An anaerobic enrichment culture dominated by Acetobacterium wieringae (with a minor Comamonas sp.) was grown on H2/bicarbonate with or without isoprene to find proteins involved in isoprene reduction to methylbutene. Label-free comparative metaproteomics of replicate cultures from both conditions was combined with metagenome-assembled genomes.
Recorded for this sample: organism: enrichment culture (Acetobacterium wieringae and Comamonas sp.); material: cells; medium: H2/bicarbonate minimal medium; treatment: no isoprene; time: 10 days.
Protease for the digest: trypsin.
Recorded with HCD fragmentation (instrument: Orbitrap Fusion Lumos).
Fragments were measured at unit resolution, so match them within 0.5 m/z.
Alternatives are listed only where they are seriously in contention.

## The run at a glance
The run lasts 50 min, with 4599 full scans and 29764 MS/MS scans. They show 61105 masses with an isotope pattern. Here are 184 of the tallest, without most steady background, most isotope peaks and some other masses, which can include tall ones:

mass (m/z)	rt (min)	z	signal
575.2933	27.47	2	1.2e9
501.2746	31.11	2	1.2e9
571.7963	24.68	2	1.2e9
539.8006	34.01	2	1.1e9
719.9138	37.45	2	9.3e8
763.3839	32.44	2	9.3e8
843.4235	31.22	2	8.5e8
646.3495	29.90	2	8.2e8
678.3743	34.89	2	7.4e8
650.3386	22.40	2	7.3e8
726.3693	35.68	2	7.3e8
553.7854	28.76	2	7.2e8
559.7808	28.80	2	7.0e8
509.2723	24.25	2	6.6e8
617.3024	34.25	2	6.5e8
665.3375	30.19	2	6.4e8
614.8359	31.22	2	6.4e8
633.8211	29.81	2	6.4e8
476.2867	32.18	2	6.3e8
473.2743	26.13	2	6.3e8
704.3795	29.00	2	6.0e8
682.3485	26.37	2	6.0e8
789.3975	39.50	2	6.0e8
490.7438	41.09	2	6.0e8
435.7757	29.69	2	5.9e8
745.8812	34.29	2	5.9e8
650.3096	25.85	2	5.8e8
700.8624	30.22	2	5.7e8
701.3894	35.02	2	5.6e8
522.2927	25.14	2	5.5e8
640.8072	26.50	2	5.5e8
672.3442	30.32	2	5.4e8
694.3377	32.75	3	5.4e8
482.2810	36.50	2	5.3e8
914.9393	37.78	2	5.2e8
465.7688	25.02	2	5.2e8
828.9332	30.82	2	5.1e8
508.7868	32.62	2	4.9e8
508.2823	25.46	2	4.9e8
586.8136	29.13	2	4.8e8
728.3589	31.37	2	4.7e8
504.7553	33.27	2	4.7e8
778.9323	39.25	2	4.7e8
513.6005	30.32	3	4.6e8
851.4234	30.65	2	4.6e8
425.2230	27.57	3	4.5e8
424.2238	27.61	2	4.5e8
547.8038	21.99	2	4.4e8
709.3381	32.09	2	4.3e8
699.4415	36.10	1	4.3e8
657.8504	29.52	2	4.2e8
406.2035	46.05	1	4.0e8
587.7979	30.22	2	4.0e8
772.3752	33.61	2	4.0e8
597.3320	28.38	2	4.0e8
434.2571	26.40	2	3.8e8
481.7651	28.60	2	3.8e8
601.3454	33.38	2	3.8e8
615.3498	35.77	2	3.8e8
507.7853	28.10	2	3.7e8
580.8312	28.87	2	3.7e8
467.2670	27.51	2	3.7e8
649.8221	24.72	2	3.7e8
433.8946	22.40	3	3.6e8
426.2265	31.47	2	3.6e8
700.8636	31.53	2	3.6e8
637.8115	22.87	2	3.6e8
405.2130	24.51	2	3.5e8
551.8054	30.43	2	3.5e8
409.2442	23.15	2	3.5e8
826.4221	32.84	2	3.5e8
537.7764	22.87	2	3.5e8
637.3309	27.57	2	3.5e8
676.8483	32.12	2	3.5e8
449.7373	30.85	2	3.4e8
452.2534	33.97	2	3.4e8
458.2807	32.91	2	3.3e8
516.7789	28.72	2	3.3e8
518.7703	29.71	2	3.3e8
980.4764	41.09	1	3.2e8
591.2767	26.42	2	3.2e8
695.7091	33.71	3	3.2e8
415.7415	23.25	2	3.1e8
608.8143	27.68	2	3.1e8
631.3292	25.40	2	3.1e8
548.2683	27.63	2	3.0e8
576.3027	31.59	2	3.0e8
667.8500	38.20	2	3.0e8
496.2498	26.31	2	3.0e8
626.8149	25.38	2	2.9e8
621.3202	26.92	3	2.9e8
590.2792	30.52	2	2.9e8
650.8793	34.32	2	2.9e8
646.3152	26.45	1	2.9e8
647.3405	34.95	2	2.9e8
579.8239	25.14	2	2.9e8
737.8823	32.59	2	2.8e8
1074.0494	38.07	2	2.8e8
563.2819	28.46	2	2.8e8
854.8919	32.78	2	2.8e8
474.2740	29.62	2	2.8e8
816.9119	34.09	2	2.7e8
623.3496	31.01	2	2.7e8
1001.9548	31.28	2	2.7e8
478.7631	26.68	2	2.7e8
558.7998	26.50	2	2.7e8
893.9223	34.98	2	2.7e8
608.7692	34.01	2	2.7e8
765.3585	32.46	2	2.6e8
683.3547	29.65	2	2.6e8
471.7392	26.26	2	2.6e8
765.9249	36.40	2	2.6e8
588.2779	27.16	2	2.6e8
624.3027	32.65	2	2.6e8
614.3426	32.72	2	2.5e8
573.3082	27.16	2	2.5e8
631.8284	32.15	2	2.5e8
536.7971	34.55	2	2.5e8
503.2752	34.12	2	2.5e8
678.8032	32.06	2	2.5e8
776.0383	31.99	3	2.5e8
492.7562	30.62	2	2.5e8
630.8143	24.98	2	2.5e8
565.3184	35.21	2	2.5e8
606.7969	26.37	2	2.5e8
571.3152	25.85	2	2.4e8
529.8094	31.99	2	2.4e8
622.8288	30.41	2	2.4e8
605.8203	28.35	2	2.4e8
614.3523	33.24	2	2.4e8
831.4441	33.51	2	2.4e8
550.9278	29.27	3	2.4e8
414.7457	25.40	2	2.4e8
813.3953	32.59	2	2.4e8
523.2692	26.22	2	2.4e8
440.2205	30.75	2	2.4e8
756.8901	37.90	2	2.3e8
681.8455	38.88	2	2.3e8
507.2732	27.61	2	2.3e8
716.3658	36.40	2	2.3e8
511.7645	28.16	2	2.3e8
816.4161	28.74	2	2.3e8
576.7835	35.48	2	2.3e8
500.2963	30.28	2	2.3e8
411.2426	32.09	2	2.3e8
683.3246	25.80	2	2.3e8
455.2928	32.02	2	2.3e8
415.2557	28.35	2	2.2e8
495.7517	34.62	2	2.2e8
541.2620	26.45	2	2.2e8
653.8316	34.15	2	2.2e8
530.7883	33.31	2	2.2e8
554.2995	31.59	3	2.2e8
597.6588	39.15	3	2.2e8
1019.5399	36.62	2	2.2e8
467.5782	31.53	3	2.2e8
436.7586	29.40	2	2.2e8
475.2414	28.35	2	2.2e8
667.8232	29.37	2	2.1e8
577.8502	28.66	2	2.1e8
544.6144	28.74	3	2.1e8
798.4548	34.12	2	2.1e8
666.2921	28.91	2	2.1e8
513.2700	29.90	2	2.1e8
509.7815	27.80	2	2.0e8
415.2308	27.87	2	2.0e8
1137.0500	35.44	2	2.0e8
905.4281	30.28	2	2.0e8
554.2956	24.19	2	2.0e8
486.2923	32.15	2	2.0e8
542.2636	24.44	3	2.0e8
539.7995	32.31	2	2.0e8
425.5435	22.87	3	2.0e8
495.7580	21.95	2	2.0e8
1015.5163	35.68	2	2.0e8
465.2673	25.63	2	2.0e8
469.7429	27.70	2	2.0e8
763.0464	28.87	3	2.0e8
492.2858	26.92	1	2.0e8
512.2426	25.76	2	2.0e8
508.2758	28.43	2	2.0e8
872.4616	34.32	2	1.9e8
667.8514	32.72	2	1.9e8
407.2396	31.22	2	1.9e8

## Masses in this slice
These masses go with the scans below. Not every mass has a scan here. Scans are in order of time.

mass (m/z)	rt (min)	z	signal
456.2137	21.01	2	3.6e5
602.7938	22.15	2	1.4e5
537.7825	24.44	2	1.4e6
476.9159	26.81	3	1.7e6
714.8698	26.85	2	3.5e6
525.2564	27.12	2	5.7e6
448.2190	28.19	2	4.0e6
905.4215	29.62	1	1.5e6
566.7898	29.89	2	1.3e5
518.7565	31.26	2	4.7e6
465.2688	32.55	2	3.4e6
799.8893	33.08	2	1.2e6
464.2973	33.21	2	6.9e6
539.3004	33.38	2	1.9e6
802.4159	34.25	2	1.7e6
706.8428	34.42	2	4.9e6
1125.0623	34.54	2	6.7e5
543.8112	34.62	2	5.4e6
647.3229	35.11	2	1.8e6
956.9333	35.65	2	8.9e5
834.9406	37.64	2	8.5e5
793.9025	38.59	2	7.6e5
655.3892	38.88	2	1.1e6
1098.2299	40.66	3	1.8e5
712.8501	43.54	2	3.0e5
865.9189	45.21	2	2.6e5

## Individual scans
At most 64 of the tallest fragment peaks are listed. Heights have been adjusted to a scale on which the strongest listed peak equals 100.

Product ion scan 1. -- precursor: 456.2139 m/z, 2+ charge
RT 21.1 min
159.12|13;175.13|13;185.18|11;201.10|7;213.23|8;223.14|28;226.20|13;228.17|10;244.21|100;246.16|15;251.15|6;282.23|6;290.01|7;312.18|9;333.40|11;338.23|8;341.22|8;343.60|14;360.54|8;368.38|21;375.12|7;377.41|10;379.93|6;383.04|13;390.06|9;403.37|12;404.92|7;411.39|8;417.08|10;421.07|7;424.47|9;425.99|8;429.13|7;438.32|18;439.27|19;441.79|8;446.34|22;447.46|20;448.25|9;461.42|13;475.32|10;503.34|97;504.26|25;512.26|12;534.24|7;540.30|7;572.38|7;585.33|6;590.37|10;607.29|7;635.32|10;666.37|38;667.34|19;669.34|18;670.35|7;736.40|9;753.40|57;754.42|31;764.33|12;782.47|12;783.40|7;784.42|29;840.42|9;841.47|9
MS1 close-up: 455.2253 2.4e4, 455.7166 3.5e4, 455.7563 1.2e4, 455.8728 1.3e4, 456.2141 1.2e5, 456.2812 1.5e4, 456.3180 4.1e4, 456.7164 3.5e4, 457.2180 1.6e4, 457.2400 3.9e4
Top hit: ASSYGAEAR, 99%
Fragment matches: 503.34 y5; 753.40 y7; 666.37 y6; 754.42 y7 iso1; 504.26 y5 iso1; 446.34 y4; 667.34 y6 iso1; 246.16 b3 or y2; 159.12 b2; 175.13 y1; 228.17 b3-H2O or y2-H2O; 377.41 y7++; 840.42 y8; 736.40 y7-NH3; 375.12 y3

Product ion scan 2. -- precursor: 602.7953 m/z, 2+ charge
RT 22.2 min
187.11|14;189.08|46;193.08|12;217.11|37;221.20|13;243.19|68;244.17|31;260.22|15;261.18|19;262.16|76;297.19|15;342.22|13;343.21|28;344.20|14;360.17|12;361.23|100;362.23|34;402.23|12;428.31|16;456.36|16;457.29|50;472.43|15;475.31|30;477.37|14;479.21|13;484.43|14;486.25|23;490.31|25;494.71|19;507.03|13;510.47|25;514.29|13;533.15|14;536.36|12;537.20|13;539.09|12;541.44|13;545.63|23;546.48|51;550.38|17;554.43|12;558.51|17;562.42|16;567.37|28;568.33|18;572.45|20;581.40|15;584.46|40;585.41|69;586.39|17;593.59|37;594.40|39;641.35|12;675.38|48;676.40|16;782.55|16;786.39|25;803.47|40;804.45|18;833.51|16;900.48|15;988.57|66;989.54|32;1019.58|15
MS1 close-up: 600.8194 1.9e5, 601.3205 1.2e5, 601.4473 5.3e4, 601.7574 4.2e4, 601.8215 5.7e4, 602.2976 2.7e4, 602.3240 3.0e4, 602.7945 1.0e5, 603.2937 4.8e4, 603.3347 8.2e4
Top hit: SEGQQEALNTK, 85%
Fragment matches: 988.57 y9; 546.48 y5; 457.29 y4-H2O or y8-H2O++; 675.38 y6; 189.08 a2; 803.47 y7; 217.11 b2; 593.59 precursor-H2O++; 989.54 y9 iso1; 475.31 y4; 786.39 y7-NH3; 804.45 y7 iso1; 676.40 y6 iso1; 641.35 b6-H2O; 402.23 b4

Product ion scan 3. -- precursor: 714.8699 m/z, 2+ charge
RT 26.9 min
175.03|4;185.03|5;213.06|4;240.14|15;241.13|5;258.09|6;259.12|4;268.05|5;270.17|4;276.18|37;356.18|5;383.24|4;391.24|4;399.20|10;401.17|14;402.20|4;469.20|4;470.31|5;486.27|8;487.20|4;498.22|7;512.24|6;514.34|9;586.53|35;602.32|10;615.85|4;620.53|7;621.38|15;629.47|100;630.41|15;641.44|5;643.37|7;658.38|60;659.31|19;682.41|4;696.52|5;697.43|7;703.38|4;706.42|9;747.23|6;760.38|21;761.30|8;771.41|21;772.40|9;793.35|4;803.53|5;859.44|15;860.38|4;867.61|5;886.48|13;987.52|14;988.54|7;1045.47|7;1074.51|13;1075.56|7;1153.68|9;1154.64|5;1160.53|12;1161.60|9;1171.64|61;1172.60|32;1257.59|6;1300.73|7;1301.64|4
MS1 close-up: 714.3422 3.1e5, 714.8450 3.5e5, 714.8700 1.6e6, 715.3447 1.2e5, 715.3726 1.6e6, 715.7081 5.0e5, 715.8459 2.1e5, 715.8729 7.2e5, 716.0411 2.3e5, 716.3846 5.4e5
Top hit: KEPSTDIPAVDTR, 99%
Fragment matches: 1171.64 y11; 658.38 y6; 276.18 y2; 586.53 y11++; 1172.60 y11 iso1; 771.41 y7 or b7; 659.31 y6 iso1; 240.14 b2-H2O; 987.52 y9; 886.48 y8; 1074.51 y10; 1153.68 b11; 988.54 y9 iso1; 1300.73 y12; 1075.56 y10 iso1; 1301.64 y12 iso1; 391.24 y3; 175.03 y1

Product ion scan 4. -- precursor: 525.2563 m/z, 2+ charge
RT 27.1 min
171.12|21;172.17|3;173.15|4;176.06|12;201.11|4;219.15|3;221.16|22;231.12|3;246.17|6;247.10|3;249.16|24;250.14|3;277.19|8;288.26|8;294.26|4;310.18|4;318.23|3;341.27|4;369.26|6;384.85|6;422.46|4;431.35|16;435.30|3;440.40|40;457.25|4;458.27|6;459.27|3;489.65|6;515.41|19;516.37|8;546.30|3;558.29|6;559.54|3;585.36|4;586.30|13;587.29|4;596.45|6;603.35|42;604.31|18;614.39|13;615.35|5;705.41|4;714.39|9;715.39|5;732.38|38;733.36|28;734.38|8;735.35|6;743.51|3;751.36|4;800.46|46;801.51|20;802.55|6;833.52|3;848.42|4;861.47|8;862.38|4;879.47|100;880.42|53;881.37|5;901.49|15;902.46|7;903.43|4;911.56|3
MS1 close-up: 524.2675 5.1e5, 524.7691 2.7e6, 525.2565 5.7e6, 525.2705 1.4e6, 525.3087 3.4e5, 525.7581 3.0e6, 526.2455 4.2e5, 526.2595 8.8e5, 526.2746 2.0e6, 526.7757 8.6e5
Top hit: AVFEGDHFK, 99%
Fragment matches: 879.47 y7; 880.42 y7 iso1; 603.35 y5; 440.40 y7++; 732.38 y6; 171.12 b2; 604.31 y5 iso1; 431.35 y3; 586.30 y5-NH3; 714.39 y6-H2O; 277.19 y2-NH3; 861.47 y7-H2O; 294.26 y2; 587.29 y5-NH3 iso1; 903.43 b8; 585.36 y5-H2O; 318.23 b3; 546.30 y4

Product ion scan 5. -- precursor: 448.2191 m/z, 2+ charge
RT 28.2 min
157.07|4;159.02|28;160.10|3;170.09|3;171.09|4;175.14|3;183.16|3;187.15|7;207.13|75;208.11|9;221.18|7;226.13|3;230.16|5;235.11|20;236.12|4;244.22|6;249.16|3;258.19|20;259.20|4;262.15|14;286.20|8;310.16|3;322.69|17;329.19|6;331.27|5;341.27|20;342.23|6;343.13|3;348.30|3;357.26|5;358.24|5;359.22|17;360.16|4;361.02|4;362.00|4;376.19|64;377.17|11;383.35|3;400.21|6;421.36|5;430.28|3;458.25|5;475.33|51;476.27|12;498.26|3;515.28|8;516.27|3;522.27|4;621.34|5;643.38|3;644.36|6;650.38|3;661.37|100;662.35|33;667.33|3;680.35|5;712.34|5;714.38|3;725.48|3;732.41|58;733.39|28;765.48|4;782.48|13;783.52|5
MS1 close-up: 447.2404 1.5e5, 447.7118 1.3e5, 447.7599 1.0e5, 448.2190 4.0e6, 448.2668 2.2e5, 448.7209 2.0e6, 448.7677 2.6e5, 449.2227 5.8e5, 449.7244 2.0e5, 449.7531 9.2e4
Top hit: YAWVNDK, 99%
Fragment matches: 661.37 y5; 207.13 a2; 376.19 y3; 732.41 y6; 475.33 y4; 662.35 y5 iso1; 733.39 y6 iso1; 159.02 imm(W); 235.11 b2; 359.22 y3-NH3; 262.15 y2; 476.27 y4 iso1; 377.17 y3 iso1; 644.36 y5-NH3; 244.22 y2-H2O; 458.25 y4-NH3; 360.16 y3-NH3 iso1; 643.38 y5-H2O; 714.38 y6-H2O

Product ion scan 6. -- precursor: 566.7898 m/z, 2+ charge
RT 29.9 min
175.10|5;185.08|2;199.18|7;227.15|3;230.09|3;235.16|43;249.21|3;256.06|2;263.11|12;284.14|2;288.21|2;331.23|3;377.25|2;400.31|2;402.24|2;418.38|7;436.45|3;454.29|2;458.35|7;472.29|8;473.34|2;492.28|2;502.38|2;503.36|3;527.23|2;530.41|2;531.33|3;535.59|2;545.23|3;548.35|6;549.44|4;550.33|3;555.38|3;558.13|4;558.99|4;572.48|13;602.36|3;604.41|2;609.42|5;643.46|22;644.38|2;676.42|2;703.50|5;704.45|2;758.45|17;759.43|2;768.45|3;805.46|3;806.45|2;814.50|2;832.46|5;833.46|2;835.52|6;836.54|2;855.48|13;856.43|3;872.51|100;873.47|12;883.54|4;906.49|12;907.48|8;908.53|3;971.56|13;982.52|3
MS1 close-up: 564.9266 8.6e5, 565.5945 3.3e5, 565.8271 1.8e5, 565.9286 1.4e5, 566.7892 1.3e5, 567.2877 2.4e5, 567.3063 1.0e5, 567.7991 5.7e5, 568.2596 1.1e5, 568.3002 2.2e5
Top hit: unknown

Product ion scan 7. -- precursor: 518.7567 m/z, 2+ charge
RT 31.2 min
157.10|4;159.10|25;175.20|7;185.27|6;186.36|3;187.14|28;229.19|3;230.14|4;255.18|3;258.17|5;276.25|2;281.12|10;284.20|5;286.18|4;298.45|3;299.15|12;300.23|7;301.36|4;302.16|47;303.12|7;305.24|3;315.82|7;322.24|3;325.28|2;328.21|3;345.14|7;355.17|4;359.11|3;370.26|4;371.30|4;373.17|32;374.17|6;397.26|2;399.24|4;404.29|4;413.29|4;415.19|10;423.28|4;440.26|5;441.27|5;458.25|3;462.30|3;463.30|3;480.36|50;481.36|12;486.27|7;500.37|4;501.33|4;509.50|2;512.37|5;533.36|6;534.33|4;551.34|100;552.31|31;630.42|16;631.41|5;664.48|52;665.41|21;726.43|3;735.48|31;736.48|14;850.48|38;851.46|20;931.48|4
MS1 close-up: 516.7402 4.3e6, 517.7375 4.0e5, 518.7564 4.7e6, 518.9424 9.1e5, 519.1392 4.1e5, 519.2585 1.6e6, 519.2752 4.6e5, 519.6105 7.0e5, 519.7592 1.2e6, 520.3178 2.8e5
Top hit: DADALAGTFR, 99%
Fragment matches: 551.34 y5; 664.48 y6; 480.36 y4; 302.16 b3; 850.48 y8; 373.17 b4; 552.31 y5 iso1; 735.48 y7; 187.14 b2; 159.10 a2; 665.41 y6 iso1; 851.46 y8 iso1; 736.48 y7 iso1; 481.36 y4 iso1; 345.14 a4; 486.27 b5; 175.20 y1; 533.36 y5-H2O; 374.17 b4 iso1; 284.20 b3-H2O; 423.28 y3; 355.17 b4-H2O; 458.25 a5; 305.24 y2-NH3; 463.30 y4-NH3; 322.24 y2; 462.30 y4-H2O; 276.25 y5++

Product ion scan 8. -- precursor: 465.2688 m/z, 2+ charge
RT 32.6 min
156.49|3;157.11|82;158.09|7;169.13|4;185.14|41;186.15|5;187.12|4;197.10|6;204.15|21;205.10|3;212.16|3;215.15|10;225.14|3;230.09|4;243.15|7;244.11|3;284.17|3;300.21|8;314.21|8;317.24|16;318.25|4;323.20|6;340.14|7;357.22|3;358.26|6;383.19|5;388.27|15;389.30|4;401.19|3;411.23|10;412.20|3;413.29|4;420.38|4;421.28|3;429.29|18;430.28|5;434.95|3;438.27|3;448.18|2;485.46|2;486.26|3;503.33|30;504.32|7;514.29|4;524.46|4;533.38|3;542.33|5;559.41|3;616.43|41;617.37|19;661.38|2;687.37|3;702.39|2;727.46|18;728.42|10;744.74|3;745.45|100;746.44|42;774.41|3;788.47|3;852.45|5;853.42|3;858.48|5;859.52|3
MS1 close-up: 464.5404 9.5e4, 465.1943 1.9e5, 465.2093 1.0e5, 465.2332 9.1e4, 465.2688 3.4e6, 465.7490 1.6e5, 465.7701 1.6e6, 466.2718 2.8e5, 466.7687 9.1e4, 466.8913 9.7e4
Top hit: ALEIDALGK, 99%
Fragment matches: 745.45 y7; 157.11 a2; 746.44 y7 iso1; 185.14 b2; 616.43 y6; 503.33 y5; 204.15 y2; 617.37 y6 iso1; 727.46 y7-H2O; 317.24 y3; 388.27 y4; 314.21 b3; 300.21 y3-NH3; 504.32 y5 iso1; 858.48 y8; 542.33 b5; 389.30 y4 iso1; 514.29 a5; 486.26 y5-NH3; 859.52 y8 iso1

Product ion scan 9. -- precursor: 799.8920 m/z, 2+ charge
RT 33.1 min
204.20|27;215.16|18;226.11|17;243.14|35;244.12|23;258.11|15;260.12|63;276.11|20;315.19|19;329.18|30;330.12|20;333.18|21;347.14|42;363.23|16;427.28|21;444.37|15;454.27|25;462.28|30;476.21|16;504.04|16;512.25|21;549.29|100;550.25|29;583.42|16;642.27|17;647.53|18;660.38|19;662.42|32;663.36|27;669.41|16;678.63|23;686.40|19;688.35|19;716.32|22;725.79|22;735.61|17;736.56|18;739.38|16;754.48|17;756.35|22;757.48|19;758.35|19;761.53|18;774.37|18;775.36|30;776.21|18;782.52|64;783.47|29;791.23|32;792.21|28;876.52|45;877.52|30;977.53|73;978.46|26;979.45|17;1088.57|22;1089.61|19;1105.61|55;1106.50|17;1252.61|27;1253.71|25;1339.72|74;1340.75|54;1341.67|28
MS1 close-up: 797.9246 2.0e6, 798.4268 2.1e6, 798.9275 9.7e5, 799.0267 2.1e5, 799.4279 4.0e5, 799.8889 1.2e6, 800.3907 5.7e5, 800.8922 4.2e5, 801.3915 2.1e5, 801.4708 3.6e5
Top hit: MQSFQTTLISEEGK, 99%
Fragment matches: 549.29 y5; 1339.72 y12; 977.53 y9; 260.12 b2; 1105.61 y10; 1340.75 y12 iso1; 876.52 y8; 347.14 b3; 243.14 b2-NH3; 791.23 precursor-H2O++; 662.42 y6; 775.36 y7; 462.28 y4; 877.52 y8 iso1; 329.18 b3-H2O; 550.25 y5 iso1; 1252.61 y11; 204.20 y2; 978.46 y9 iso1; 1253.71 y11 iso1; 1088.57 y10-NH3; 333.18 y3; 315.19 y3-H2O; 1089.61 y10-NH3 iso1; 776.21 y7 iso1; 1106.50 y10 iso1; 476.21 b4-H2O

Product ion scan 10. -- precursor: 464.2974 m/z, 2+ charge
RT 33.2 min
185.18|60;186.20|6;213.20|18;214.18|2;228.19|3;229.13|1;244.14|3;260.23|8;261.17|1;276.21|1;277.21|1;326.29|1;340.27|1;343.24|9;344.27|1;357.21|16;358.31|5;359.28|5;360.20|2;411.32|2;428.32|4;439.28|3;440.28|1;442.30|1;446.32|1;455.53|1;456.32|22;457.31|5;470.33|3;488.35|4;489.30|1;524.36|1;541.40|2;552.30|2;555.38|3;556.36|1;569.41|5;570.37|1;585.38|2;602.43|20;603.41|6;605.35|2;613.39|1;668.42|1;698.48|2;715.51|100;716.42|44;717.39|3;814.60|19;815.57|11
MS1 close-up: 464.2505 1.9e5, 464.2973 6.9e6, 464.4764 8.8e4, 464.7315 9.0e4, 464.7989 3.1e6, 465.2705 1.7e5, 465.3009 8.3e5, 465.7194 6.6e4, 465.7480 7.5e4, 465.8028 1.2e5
Top hit: LVINEVIK, 95%
Fragment matches: 715.51 y6; 185.18 a2; 716.42 y6 iso1; 602.43 y5; 814.60 y7; 213.20 b2; 815.57 y7 iso1; 260.23 y2; 603.41 y5 iso1; 359.28 y3; 569.41 b5; 488.35 y4; 470.33 y4-H2O; 541.40 a5; 360.20 y3 iso1; 570.37 b5 iso1; 489.30 y4 iso1

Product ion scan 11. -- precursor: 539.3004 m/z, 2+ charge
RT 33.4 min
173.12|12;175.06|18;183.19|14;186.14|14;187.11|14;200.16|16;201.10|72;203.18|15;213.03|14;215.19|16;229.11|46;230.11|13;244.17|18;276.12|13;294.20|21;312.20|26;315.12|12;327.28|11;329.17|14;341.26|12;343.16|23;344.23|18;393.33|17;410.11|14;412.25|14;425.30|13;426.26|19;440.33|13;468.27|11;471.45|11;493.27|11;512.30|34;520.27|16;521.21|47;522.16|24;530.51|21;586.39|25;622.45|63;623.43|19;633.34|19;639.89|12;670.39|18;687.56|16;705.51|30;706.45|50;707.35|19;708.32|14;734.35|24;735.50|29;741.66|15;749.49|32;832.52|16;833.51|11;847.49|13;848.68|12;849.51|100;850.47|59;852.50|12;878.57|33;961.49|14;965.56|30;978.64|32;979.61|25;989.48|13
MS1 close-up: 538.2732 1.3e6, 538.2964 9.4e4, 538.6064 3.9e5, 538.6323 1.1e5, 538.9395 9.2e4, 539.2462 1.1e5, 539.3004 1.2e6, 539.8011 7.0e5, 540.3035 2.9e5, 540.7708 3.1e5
Top hit: VENITQVFK, 99%
Fragment matches: 849.51 y7; 201.10 a2; 622.45 y5; 850.47 y7 iso1; 521.21 y4; 229.11 b2; 978.64 y8; 735.50 y6; 979.61 y8 iso1; 343.16 b3; 530.51 precursor-H2O++; 294.20 y2; 623.43 y5 iso1; 393.33 y3; 832.52 y7-NH3; 961.49 y8-NH3; 425.30 y7++; 315.12 a3

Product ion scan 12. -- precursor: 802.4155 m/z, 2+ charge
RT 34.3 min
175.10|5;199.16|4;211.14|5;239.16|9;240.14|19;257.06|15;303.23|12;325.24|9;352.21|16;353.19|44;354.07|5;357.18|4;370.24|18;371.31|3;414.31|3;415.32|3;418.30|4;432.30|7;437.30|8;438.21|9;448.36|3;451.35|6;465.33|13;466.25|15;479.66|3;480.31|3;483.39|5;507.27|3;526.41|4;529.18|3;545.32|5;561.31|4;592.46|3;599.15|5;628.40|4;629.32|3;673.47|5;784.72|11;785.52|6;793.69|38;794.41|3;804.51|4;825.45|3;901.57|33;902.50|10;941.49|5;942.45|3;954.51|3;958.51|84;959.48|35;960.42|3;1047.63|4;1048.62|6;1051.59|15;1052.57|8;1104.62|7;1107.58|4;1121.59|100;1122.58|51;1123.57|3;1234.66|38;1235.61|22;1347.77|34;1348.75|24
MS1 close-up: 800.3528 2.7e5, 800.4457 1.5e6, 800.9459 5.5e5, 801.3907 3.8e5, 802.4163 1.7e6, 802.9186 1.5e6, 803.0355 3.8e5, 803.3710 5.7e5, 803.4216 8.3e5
Top hit: QQLIYGPMQIEQR, 99%
Fragment matches: 1121.59 y9; 958.51 y8; 1122.58 y9 iso1; 353.19 b3-NH3; 793.69 precursor-H2O++; 1234.66 y10; 959.48 y8 iso1; 1347.77 y11; 901.57 y7; 1348.75 y11 iso1; 1235.61 y10 iso1; 240.14 b2-NH3; 370.24 b3; 352.21 b3-H2O; 257.06 b2; 466.25 b4-NH3; 465.33 b4-H2O; 303.23 y2; 902.50 y7 iso1; 239.16 b2-H2O; 1104.62 y9-NH3; 432.30 y3; 451.35 y7++; 545.32 y4; 483.39 b4; 354.07 b3-NH3 iso1; 175.10 y1; 673.47 y5; 941.49 y8-NH3; 804.51 y6; 628.40 b5-H2O; 561.31 y9++; 371.31 b3 iso1; 414.31 y3-H2O; 942.45 y8-NH3 iso1

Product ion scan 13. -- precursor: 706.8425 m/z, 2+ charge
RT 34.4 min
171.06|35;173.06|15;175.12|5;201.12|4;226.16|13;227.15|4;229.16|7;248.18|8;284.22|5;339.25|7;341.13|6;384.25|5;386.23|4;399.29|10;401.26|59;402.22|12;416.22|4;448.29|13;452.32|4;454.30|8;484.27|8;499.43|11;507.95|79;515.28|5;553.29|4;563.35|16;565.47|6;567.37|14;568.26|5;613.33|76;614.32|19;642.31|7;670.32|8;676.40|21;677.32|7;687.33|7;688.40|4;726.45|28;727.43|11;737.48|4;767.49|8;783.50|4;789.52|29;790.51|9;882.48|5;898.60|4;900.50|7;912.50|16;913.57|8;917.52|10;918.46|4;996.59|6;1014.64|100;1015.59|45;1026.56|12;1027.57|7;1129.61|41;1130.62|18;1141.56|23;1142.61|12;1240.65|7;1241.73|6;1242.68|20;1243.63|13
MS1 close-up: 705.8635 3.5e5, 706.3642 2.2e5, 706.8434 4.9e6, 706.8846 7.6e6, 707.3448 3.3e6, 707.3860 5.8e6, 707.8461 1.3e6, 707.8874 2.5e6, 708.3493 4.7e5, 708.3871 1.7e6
Top hit: TAVDNWIPDPER, 99%
Fragment matches: 613.33 y5; 401.26 y3; 726.45 y6; 1141.56 y9; 614.32 y5 iso1; 912.50 y7; 173.06 b2; 402.22 y3 iso1; 1142.61 y9 iso1; 1026.56 y8; 727.43 y6 iso1; 484.27 b5-NH3; 670.32 b6-NH3; 913.57 y7 iso1; 1027.57 y8 iso1; 687.33 b6; 1240.65 y10; 1241.73 y10 iso1; 384.25 y3-NH3; 175.12 y1; 783.50 b7-NH3; 688.40 b6 iso1

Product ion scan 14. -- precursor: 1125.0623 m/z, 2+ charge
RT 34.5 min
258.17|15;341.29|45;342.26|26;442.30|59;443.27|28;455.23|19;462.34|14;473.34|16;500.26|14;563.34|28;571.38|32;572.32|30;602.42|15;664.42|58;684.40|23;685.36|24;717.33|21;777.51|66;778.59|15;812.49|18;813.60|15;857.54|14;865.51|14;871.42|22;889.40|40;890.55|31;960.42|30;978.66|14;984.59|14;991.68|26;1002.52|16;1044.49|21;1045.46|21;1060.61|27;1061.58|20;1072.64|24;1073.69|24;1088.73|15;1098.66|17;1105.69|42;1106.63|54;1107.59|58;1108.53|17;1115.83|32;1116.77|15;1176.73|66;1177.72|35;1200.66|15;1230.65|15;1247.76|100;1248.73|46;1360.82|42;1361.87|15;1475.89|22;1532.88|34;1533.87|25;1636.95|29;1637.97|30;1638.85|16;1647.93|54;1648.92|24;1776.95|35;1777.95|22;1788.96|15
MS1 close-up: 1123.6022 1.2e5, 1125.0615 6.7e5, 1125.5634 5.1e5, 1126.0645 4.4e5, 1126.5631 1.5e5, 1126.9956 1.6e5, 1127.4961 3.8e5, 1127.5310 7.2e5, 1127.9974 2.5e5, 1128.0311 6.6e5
Top hit: LGSSQEDGDIAANTILTTDTVK, 99%
Fragment matches: 1247.76 y12; 777.51 y7; 1176.73 y11; 664.42 y6; 1647.93 y16; 1248.73 y12 iso1; 1360.82 y13; 1105.69 y10; 889.40 b9; 1177.72 y11 iso1; 1776.95 y17; 1532.88 y15; 1115.83 precursor-H2O++; 563.34 y5; 991.68 y9; 1533.87 y15 iso1; 1648.92 y16 iso1; 871.42 b9-H2O; 1475.89 y14; 1777.95 y17 iso1; 717.33 b7; 455.23 b5-H2O; 1002.52 b10; 473.34 b5; 1088.73 y10-NH3; 602.42 b6; 1361.87 y13 iso1; 778.59 y7 iso1; 258.17 b3; 1230.65 a13 or y12-NH3; 984.59 b10-H2O; 462.34 y4

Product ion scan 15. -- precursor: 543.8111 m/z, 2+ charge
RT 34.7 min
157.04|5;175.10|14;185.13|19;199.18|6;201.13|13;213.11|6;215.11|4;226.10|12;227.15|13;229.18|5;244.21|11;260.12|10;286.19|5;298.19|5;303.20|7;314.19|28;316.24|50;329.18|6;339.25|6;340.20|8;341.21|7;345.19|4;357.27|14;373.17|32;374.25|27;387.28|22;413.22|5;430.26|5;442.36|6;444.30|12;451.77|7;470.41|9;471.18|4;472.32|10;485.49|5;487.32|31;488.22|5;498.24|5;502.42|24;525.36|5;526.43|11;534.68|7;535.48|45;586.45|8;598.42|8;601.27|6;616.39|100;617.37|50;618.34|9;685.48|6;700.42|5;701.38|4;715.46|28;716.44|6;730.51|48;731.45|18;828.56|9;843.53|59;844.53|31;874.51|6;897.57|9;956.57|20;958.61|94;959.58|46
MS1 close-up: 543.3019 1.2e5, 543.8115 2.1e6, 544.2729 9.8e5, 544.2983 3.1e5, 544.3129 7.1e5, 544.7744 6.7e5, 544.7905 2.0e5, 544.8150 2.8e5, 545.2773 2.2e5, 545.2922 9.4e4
Top hit: KDILDDLVR, 99%
Fragment matches: 958.61 y8; 843.53 y7; 617.37 y5; 730.51 y6; 959.58 y8 iso1; 844.53 y7 iso1; 502.42 y4; 387.28 y3; 731.45 y6 iso1; 357.27 b3; 175.10 y1; 227.15 b2-NH3; 226.10 b2-H2O; 244.21 b2; 618.34 y5 iso1; 470.41 b4; 340.20 b3-NH3; 442.36 a4; 339.25 b3-H2O; 329.18 a3; 700.42 b6

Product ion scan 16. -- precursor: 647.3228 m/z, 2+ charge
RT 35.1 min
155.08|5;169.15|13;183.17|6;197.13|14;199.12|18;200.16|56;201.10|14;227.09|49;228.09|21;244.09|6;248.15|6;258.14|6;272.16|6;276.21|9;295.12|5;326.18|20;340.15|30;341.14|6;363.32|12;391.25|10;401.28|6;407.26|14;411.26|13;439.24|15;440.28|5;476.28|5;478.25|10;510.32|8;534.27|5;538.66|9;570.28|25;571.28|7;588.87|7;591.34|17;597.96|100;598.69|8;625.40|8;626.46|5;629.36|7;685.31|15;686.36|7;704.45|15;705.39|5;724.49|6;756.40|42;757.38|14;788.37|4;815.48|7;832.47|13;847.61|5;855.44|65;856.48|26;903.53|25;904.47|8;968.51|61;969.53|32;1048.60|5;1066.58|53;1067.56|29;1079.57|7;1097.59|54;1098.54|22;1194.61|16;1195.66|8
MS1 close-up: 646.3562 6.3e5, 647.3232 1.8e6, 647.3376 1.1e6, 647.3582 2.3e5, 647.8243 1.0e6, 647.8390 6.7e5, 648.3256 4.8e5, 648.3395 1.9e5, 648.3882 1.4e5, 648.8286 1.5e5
Top hit: VPEIVADYMEK, 99%
Fragment matches: 597.96 y10++; 855.44 y7; 968.51 y8; 1097.59 y9; 756.40 y6; 969.53 y8 iso1; 856.48 y7 iso1; 570.28 y4; 1098.54 y9 iso1; 326.18 b3; 591.34 b6-H2O; 1194.61 y10; 685.31 y5; 439.24 b4; 197.13 b2; 757.38 y6 iso1; 407.26 y3; 169.15 a2; 411.26 a4; 276.21 y2; 510.32 a5; 1195.66 y10 iso1; 571.28 y4 iso1; 588.87 y10-H2O++; 686.36 y5 iso1; 1079.57 y9-H2O; 258.14 y2-H2O; 724.49 b7; 440.28 b4 iso1

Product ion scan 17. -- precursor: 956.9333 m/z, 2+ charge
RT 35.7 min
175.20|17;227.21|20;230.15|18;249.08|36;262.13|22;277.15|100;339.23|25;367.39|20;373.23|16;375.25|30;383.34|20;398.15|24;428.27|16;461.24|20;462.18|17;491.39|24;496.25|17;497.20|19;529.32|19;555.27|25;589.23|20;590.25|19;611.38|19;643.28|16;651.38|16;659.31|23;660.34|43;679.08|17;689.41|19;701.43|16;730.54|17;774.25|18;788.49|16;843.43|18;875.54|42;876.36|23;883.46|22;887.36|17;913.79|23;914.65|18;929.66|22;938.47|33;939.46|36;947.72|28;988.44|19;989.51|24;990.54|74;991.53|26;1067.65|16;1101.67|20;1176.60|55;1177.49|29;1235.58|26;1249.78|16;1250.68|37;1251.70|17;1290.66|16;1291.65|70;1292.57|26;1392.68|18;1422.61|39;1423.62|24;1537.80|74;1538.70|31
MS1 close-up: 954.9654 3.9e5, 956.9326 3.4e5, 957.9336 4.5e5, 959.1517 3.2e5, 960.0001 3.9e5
Top hit: FEVDMDGEDSSVNLISR, 99%
Fragment matches: 277.15 b2; 990.54 y9; 1537.80 y14; 1291.65 y12; 1176.60 y11; 875.54 y8; 1422.61 y13; 249.08 a2; 375.25 y3; 1177.49 y11 iso1; 991.53 y9 iso1; 1292.57 y12 iso1; 491.39 b4; 1423.62 y13 iso1; 876.36 y8 iso1; 883.46 y16++; 262.13 y2; 496.25 y9++; 175.20 y1; 701.43 y6; 788.49 y7

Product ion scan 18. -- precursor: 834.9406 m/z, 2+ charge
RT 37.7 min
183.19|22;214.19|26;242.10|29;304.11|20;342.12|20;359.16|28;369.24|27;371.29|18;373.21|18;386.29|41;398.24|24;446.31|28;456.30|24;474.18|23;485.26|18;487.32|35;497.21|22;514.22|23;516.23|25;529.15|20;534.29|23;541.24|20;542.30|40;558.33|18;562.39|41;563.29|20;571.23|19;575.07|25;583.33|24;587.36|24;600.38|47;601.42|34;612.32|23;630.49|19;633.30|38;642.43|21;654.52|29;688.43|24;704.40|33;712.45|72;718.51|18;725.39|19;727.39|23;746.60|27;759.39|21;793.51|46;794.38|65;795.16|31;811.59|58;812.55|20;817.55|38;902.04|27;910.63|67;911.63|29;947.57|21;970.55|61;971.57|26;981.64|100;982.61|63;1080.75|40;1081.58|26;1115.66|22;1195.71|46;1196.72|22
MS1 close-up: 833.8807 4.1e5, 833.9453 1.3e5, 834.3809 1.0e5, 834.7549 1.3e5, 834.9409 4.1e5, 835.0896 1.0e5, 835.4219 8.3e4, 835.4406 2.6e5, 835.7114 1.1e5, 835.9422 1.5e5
Top hit: MGDGLDVAVVGIGVPNR, 99%
Fragment matches: 981.64 y10; 712.45 y7; 910.63 y9; 982.61 y10 iso1; 811.59 y8; 1195.71 y12; 386.29 y3; 1080.75 y11; 542.30 y5; 911.63 y9 iso1; 446.31 a5; 369.24 y3-NH3; 1081.58 y11 iso1; 456.30 b5-H2O; 688.43 b7; 474.18 b5; 1196.72 y12 iso1; 759.39 b8; 812.55 y8 iso1; 304.11 b3; 571.23 b6-H2O; 485.26 y4

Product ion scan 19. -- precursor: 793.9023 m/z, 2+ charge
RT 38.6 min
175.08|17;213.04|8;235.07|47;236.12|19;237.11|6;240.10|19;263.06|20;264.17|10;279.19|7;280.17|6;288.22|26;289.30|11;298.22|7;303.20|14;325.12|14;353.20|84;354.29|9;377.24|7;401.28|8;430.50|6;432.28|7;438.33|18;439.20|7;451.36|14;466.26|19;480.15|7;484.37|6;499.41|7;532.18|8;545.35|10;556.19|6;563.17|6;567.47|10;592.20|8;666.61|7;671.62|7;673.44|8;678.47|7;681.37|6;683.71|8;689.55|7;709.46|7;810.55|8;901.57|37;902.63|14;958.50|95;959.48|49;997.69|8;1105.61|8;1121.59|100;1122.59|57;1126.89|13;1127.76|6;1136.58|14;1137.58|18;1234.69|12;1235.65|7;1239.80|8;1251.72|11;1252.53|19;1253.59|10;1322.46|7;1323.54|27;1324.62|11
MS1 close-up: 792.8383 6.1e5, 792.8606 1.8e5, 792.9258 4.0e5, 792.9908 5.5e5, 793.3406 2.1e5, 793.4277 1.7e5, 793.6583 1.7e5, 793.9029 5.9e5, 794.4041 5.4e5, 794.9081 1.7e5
Compared with scan 12, the neutral mass is about 17.03 Da lighter. Shared peaks include that scan's y3, y4, y5, y7, y7++, y8, y9 and y10. Moved by the same mass: scan 12's b2 to 240.10, b3 to 353.20, b4 to 466.26.
Top hit: (pyro)-QQLIYGPMQIEQR, 99%
Fragment matches: 1121.59 y9; 958.50 y8; 353.20 b3; 1122.59 y9 iso1; 959.48 y8 iso1; 901.57 y7; 466.26 b4; 240.10 b2; 438.33 a4; 1137.58 b10-H2O; 175.08 y1; 451.36 y7++; 303.20 y2; 902.63 y7 iso1; 325.12 a3; 1234.69 y10; 545.35 y4; 354.29 b3 iso1; 673.44 y5; 432.28 y3; 1235.65 y10 iso1

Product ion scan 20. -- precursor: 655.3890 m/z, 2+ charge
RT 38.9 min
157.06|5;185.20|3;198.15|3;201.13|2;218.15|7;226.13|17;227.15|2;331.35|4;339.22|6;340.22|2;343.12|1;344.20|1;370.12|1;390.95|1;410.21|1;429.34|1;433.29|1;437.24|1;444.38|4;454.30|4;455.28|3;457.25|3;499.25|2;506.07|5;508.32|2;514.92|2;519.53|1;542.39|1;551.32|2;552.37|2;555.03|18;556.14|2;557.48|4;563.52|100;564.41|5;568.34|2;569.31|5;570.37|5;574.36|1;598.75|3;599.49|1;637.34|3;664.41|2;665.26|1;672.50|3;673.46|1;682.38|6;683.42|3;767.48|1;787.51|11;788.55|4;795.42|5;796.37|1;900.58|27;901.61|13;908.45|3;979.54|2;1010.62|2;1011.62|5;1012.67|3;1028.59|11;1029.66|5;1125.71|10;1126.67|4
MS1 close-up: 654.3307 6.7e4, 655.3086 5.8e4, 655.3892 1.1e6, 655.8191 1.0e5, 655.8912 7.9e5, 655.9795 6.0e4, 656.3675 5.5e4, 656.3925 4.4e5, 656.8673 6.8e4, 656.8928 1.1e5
Top hit: LAPQLDDILLAK, 99%
Fragment matches: 563.52 y10++; 900.58 y8; 901.61 y8 iso1; 787.51 y7; 1028.59 y9; 1125.71 y10; 218.15 y2; 1029.66 y9 iso1; 1011.62 y9-NH3; 444.38 y4; 1126.67 y10 iso1; 557.48 y5; 331.35 y3; 788.55 y7 iso1; 672.50 y6; 185.20 b2; 1012.67 y9-NH3 iso1; 979.54 b9; 673.46 y6 iso1

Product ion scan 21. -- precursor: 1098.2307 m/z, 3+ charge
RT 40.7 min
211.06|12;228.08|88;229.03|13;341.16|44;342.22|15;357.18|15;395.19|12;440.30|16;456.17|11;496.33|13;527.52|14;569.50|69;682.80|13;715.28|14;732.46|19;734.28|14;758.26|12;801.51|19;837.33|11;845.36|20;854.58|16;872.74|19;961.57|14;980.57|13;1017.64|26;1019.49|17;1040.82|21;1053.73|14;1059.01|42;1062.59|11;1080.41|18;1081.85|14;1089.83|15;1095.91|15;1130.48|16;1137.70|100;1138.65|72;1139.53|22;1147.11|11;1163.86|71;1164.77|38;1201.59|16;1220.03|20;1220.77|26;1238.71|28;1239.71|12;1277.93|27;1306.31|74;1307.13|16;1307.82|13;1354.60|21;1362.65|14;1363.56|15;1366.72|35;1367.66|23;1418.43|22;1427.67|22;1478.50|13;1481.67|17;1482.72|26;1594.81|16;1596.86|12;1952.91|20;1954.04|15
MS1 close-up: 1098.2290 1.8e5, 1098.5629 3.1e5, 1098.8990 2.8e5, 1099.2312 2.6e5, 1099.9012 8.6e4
Top hit: LNIVEIGDLPLYNEDIDGATPPAAYSTFRK, 99%
Fragment matches: 1137.70 y10; 228.08 b2; 1306.31 y24++; 1138.65 y10 iso1; 1163.86 y21++; 569.50 b5 or y10++; 341.16 b3; 1366.72 y13; 1238.71 y11; 1277.93 y23++; 1367.66 y13 iso1; 1418.43 y26-H2O++; 1427.67 y26++; 1040.82 y9; 1952.91 y18; 1220.03 y22++; 872.74 y7; 801.51 y6; 1481.67 y14; 854.58 b8; 1594.81 y15; 440.30 b4; 1954.04 y18 iso1; 1362.65 y25++ or b26-H2O++; 1239.71 y11 iso1

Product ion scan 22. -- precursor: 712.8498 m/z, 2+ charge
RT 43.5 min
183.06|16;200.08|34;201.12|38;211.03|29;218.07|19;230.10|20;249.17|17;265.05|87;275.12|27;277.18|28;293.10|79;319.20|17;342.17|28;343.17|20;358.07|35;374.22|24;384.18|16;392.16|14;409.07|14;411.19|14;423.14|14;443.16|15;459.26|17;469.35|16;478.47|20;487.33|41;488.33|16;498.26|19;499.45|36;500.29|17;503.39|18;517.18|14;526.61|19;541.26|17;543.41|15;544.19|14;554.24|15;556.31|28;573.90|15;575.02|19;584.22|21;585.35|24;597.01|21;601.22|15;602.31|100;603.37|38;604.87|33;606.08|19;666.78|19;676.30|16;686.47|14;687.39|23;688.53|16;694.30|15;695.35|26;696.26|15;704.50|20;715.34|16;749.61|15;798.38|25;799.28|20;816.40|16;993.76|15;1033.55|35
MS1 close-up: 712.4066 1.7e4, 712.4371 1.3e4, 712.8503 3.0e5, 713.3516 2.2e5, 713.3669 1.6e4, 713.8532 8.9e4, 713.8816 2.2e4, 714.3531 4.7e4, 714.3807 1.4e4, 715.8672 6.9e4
Top hit: EYVPLFEDLTQA, 99%
Fragment matches: 602.31 b5; 265.05 a2; 293.10 b2; 603.37 b5 iso1; 201.12 y2-NH3; 1033.55 y9; 200.08 y2-H2O; 275.12 b2-H2O; 374.22 b3-H2O; 584.22 b5-H2O; 218.07 y2; 319.20 y3; 676.30 y6; 392.16 b3

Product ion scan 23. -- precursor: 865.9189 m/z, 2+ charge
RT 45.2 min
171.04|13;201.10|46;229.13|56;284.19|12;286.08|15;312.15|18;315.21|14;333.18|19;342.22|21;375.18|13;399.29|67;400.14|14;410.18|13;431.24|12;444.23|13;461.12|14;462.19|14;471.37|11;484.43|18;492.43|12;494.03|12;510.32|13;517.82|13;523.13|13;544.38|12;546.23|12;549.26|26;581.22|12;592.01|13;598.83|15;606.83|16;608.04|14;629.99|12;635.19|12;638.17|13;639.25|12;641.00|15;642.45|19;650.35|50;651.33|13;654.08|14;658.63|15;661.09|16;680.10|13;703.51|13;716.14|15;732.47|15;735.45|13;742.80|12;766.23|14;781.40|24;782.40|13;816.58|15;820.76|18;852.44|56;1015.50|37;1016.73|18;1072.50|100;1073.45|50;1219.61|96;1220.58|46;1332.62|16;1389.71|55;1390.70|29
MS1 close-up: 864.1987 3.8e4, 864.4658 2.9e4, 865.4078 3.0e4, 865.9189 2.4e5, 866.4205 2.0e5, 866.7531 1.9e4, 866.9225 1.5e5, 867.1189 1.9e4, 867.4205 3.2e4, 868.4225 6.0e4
Top hit: DLLGLFGYAMTSEEGK, 99%
Fragment matches: 1072.50 y10; 1219.61 y11; 399.29 b4; 852.44 y8; 229.13 b2; 1389.71 y13; 650.35 y6; 1073.45 y10 iso1; 1220.58 y11 iso1; 201.10 a2; 1015.50 y9; 1390.70 y13 iso1; 549.26 y5; 781.40 y7; 342.22 b3; 333.18 y3; 484.43 a5; 1332.62 y12; 462.19 y4; 315.21 y3-H2O; 400.14 b4 iso1; 444.23 y4-H2O; 651.33 y6 iso1; 782.40 y7 iso1

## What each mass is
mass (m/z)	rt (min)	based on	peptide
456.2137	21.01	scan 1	ASSYGAEAR
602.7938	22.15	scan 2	SEGQQEALNTK
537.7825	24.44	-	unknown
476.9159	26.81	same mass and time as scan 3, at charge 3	KEPSTDIPAVDTR
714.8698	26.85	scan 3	KEPSTDIPAVDTR
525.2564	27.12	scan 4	AVFEGDHFK
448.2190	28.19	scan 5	YAWVNDK
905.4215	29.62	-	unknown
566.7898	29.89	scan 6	unknown
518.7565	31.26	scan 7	DADALAGTFR
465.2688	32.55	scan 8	ALEIDALGK
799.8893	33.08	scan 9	MQSFQTTLISEEGK
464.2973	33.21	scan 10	LVINEVIK
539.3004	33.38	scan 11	VENITQVFK
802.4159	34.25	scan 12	QQLIYGPMQIEQR
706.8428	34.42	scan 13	TAVDNWIPDPER
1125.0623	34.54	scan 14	LGSSQEDGDIAANTILTTDTVK
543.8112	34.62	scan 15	KDILDDLVR
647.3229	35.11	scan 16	VPEIVADYMEK
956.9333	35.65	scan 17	FEVDMDGEDSSVNLISR
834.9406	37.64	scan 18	MGDGLDVAVVGIGVPNR
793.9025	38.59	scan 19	(pyro)-QQLIYGPMQIEQR
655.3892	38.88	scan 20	LAPQLDDILLAK
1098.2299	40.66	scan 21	LNIVEIGDLPLYNEDIDGATPPAAYSTFRK
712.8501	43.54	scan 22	EYVPLFEDLTQA
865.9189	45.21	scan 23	DLLGLFGYAMTSEEGK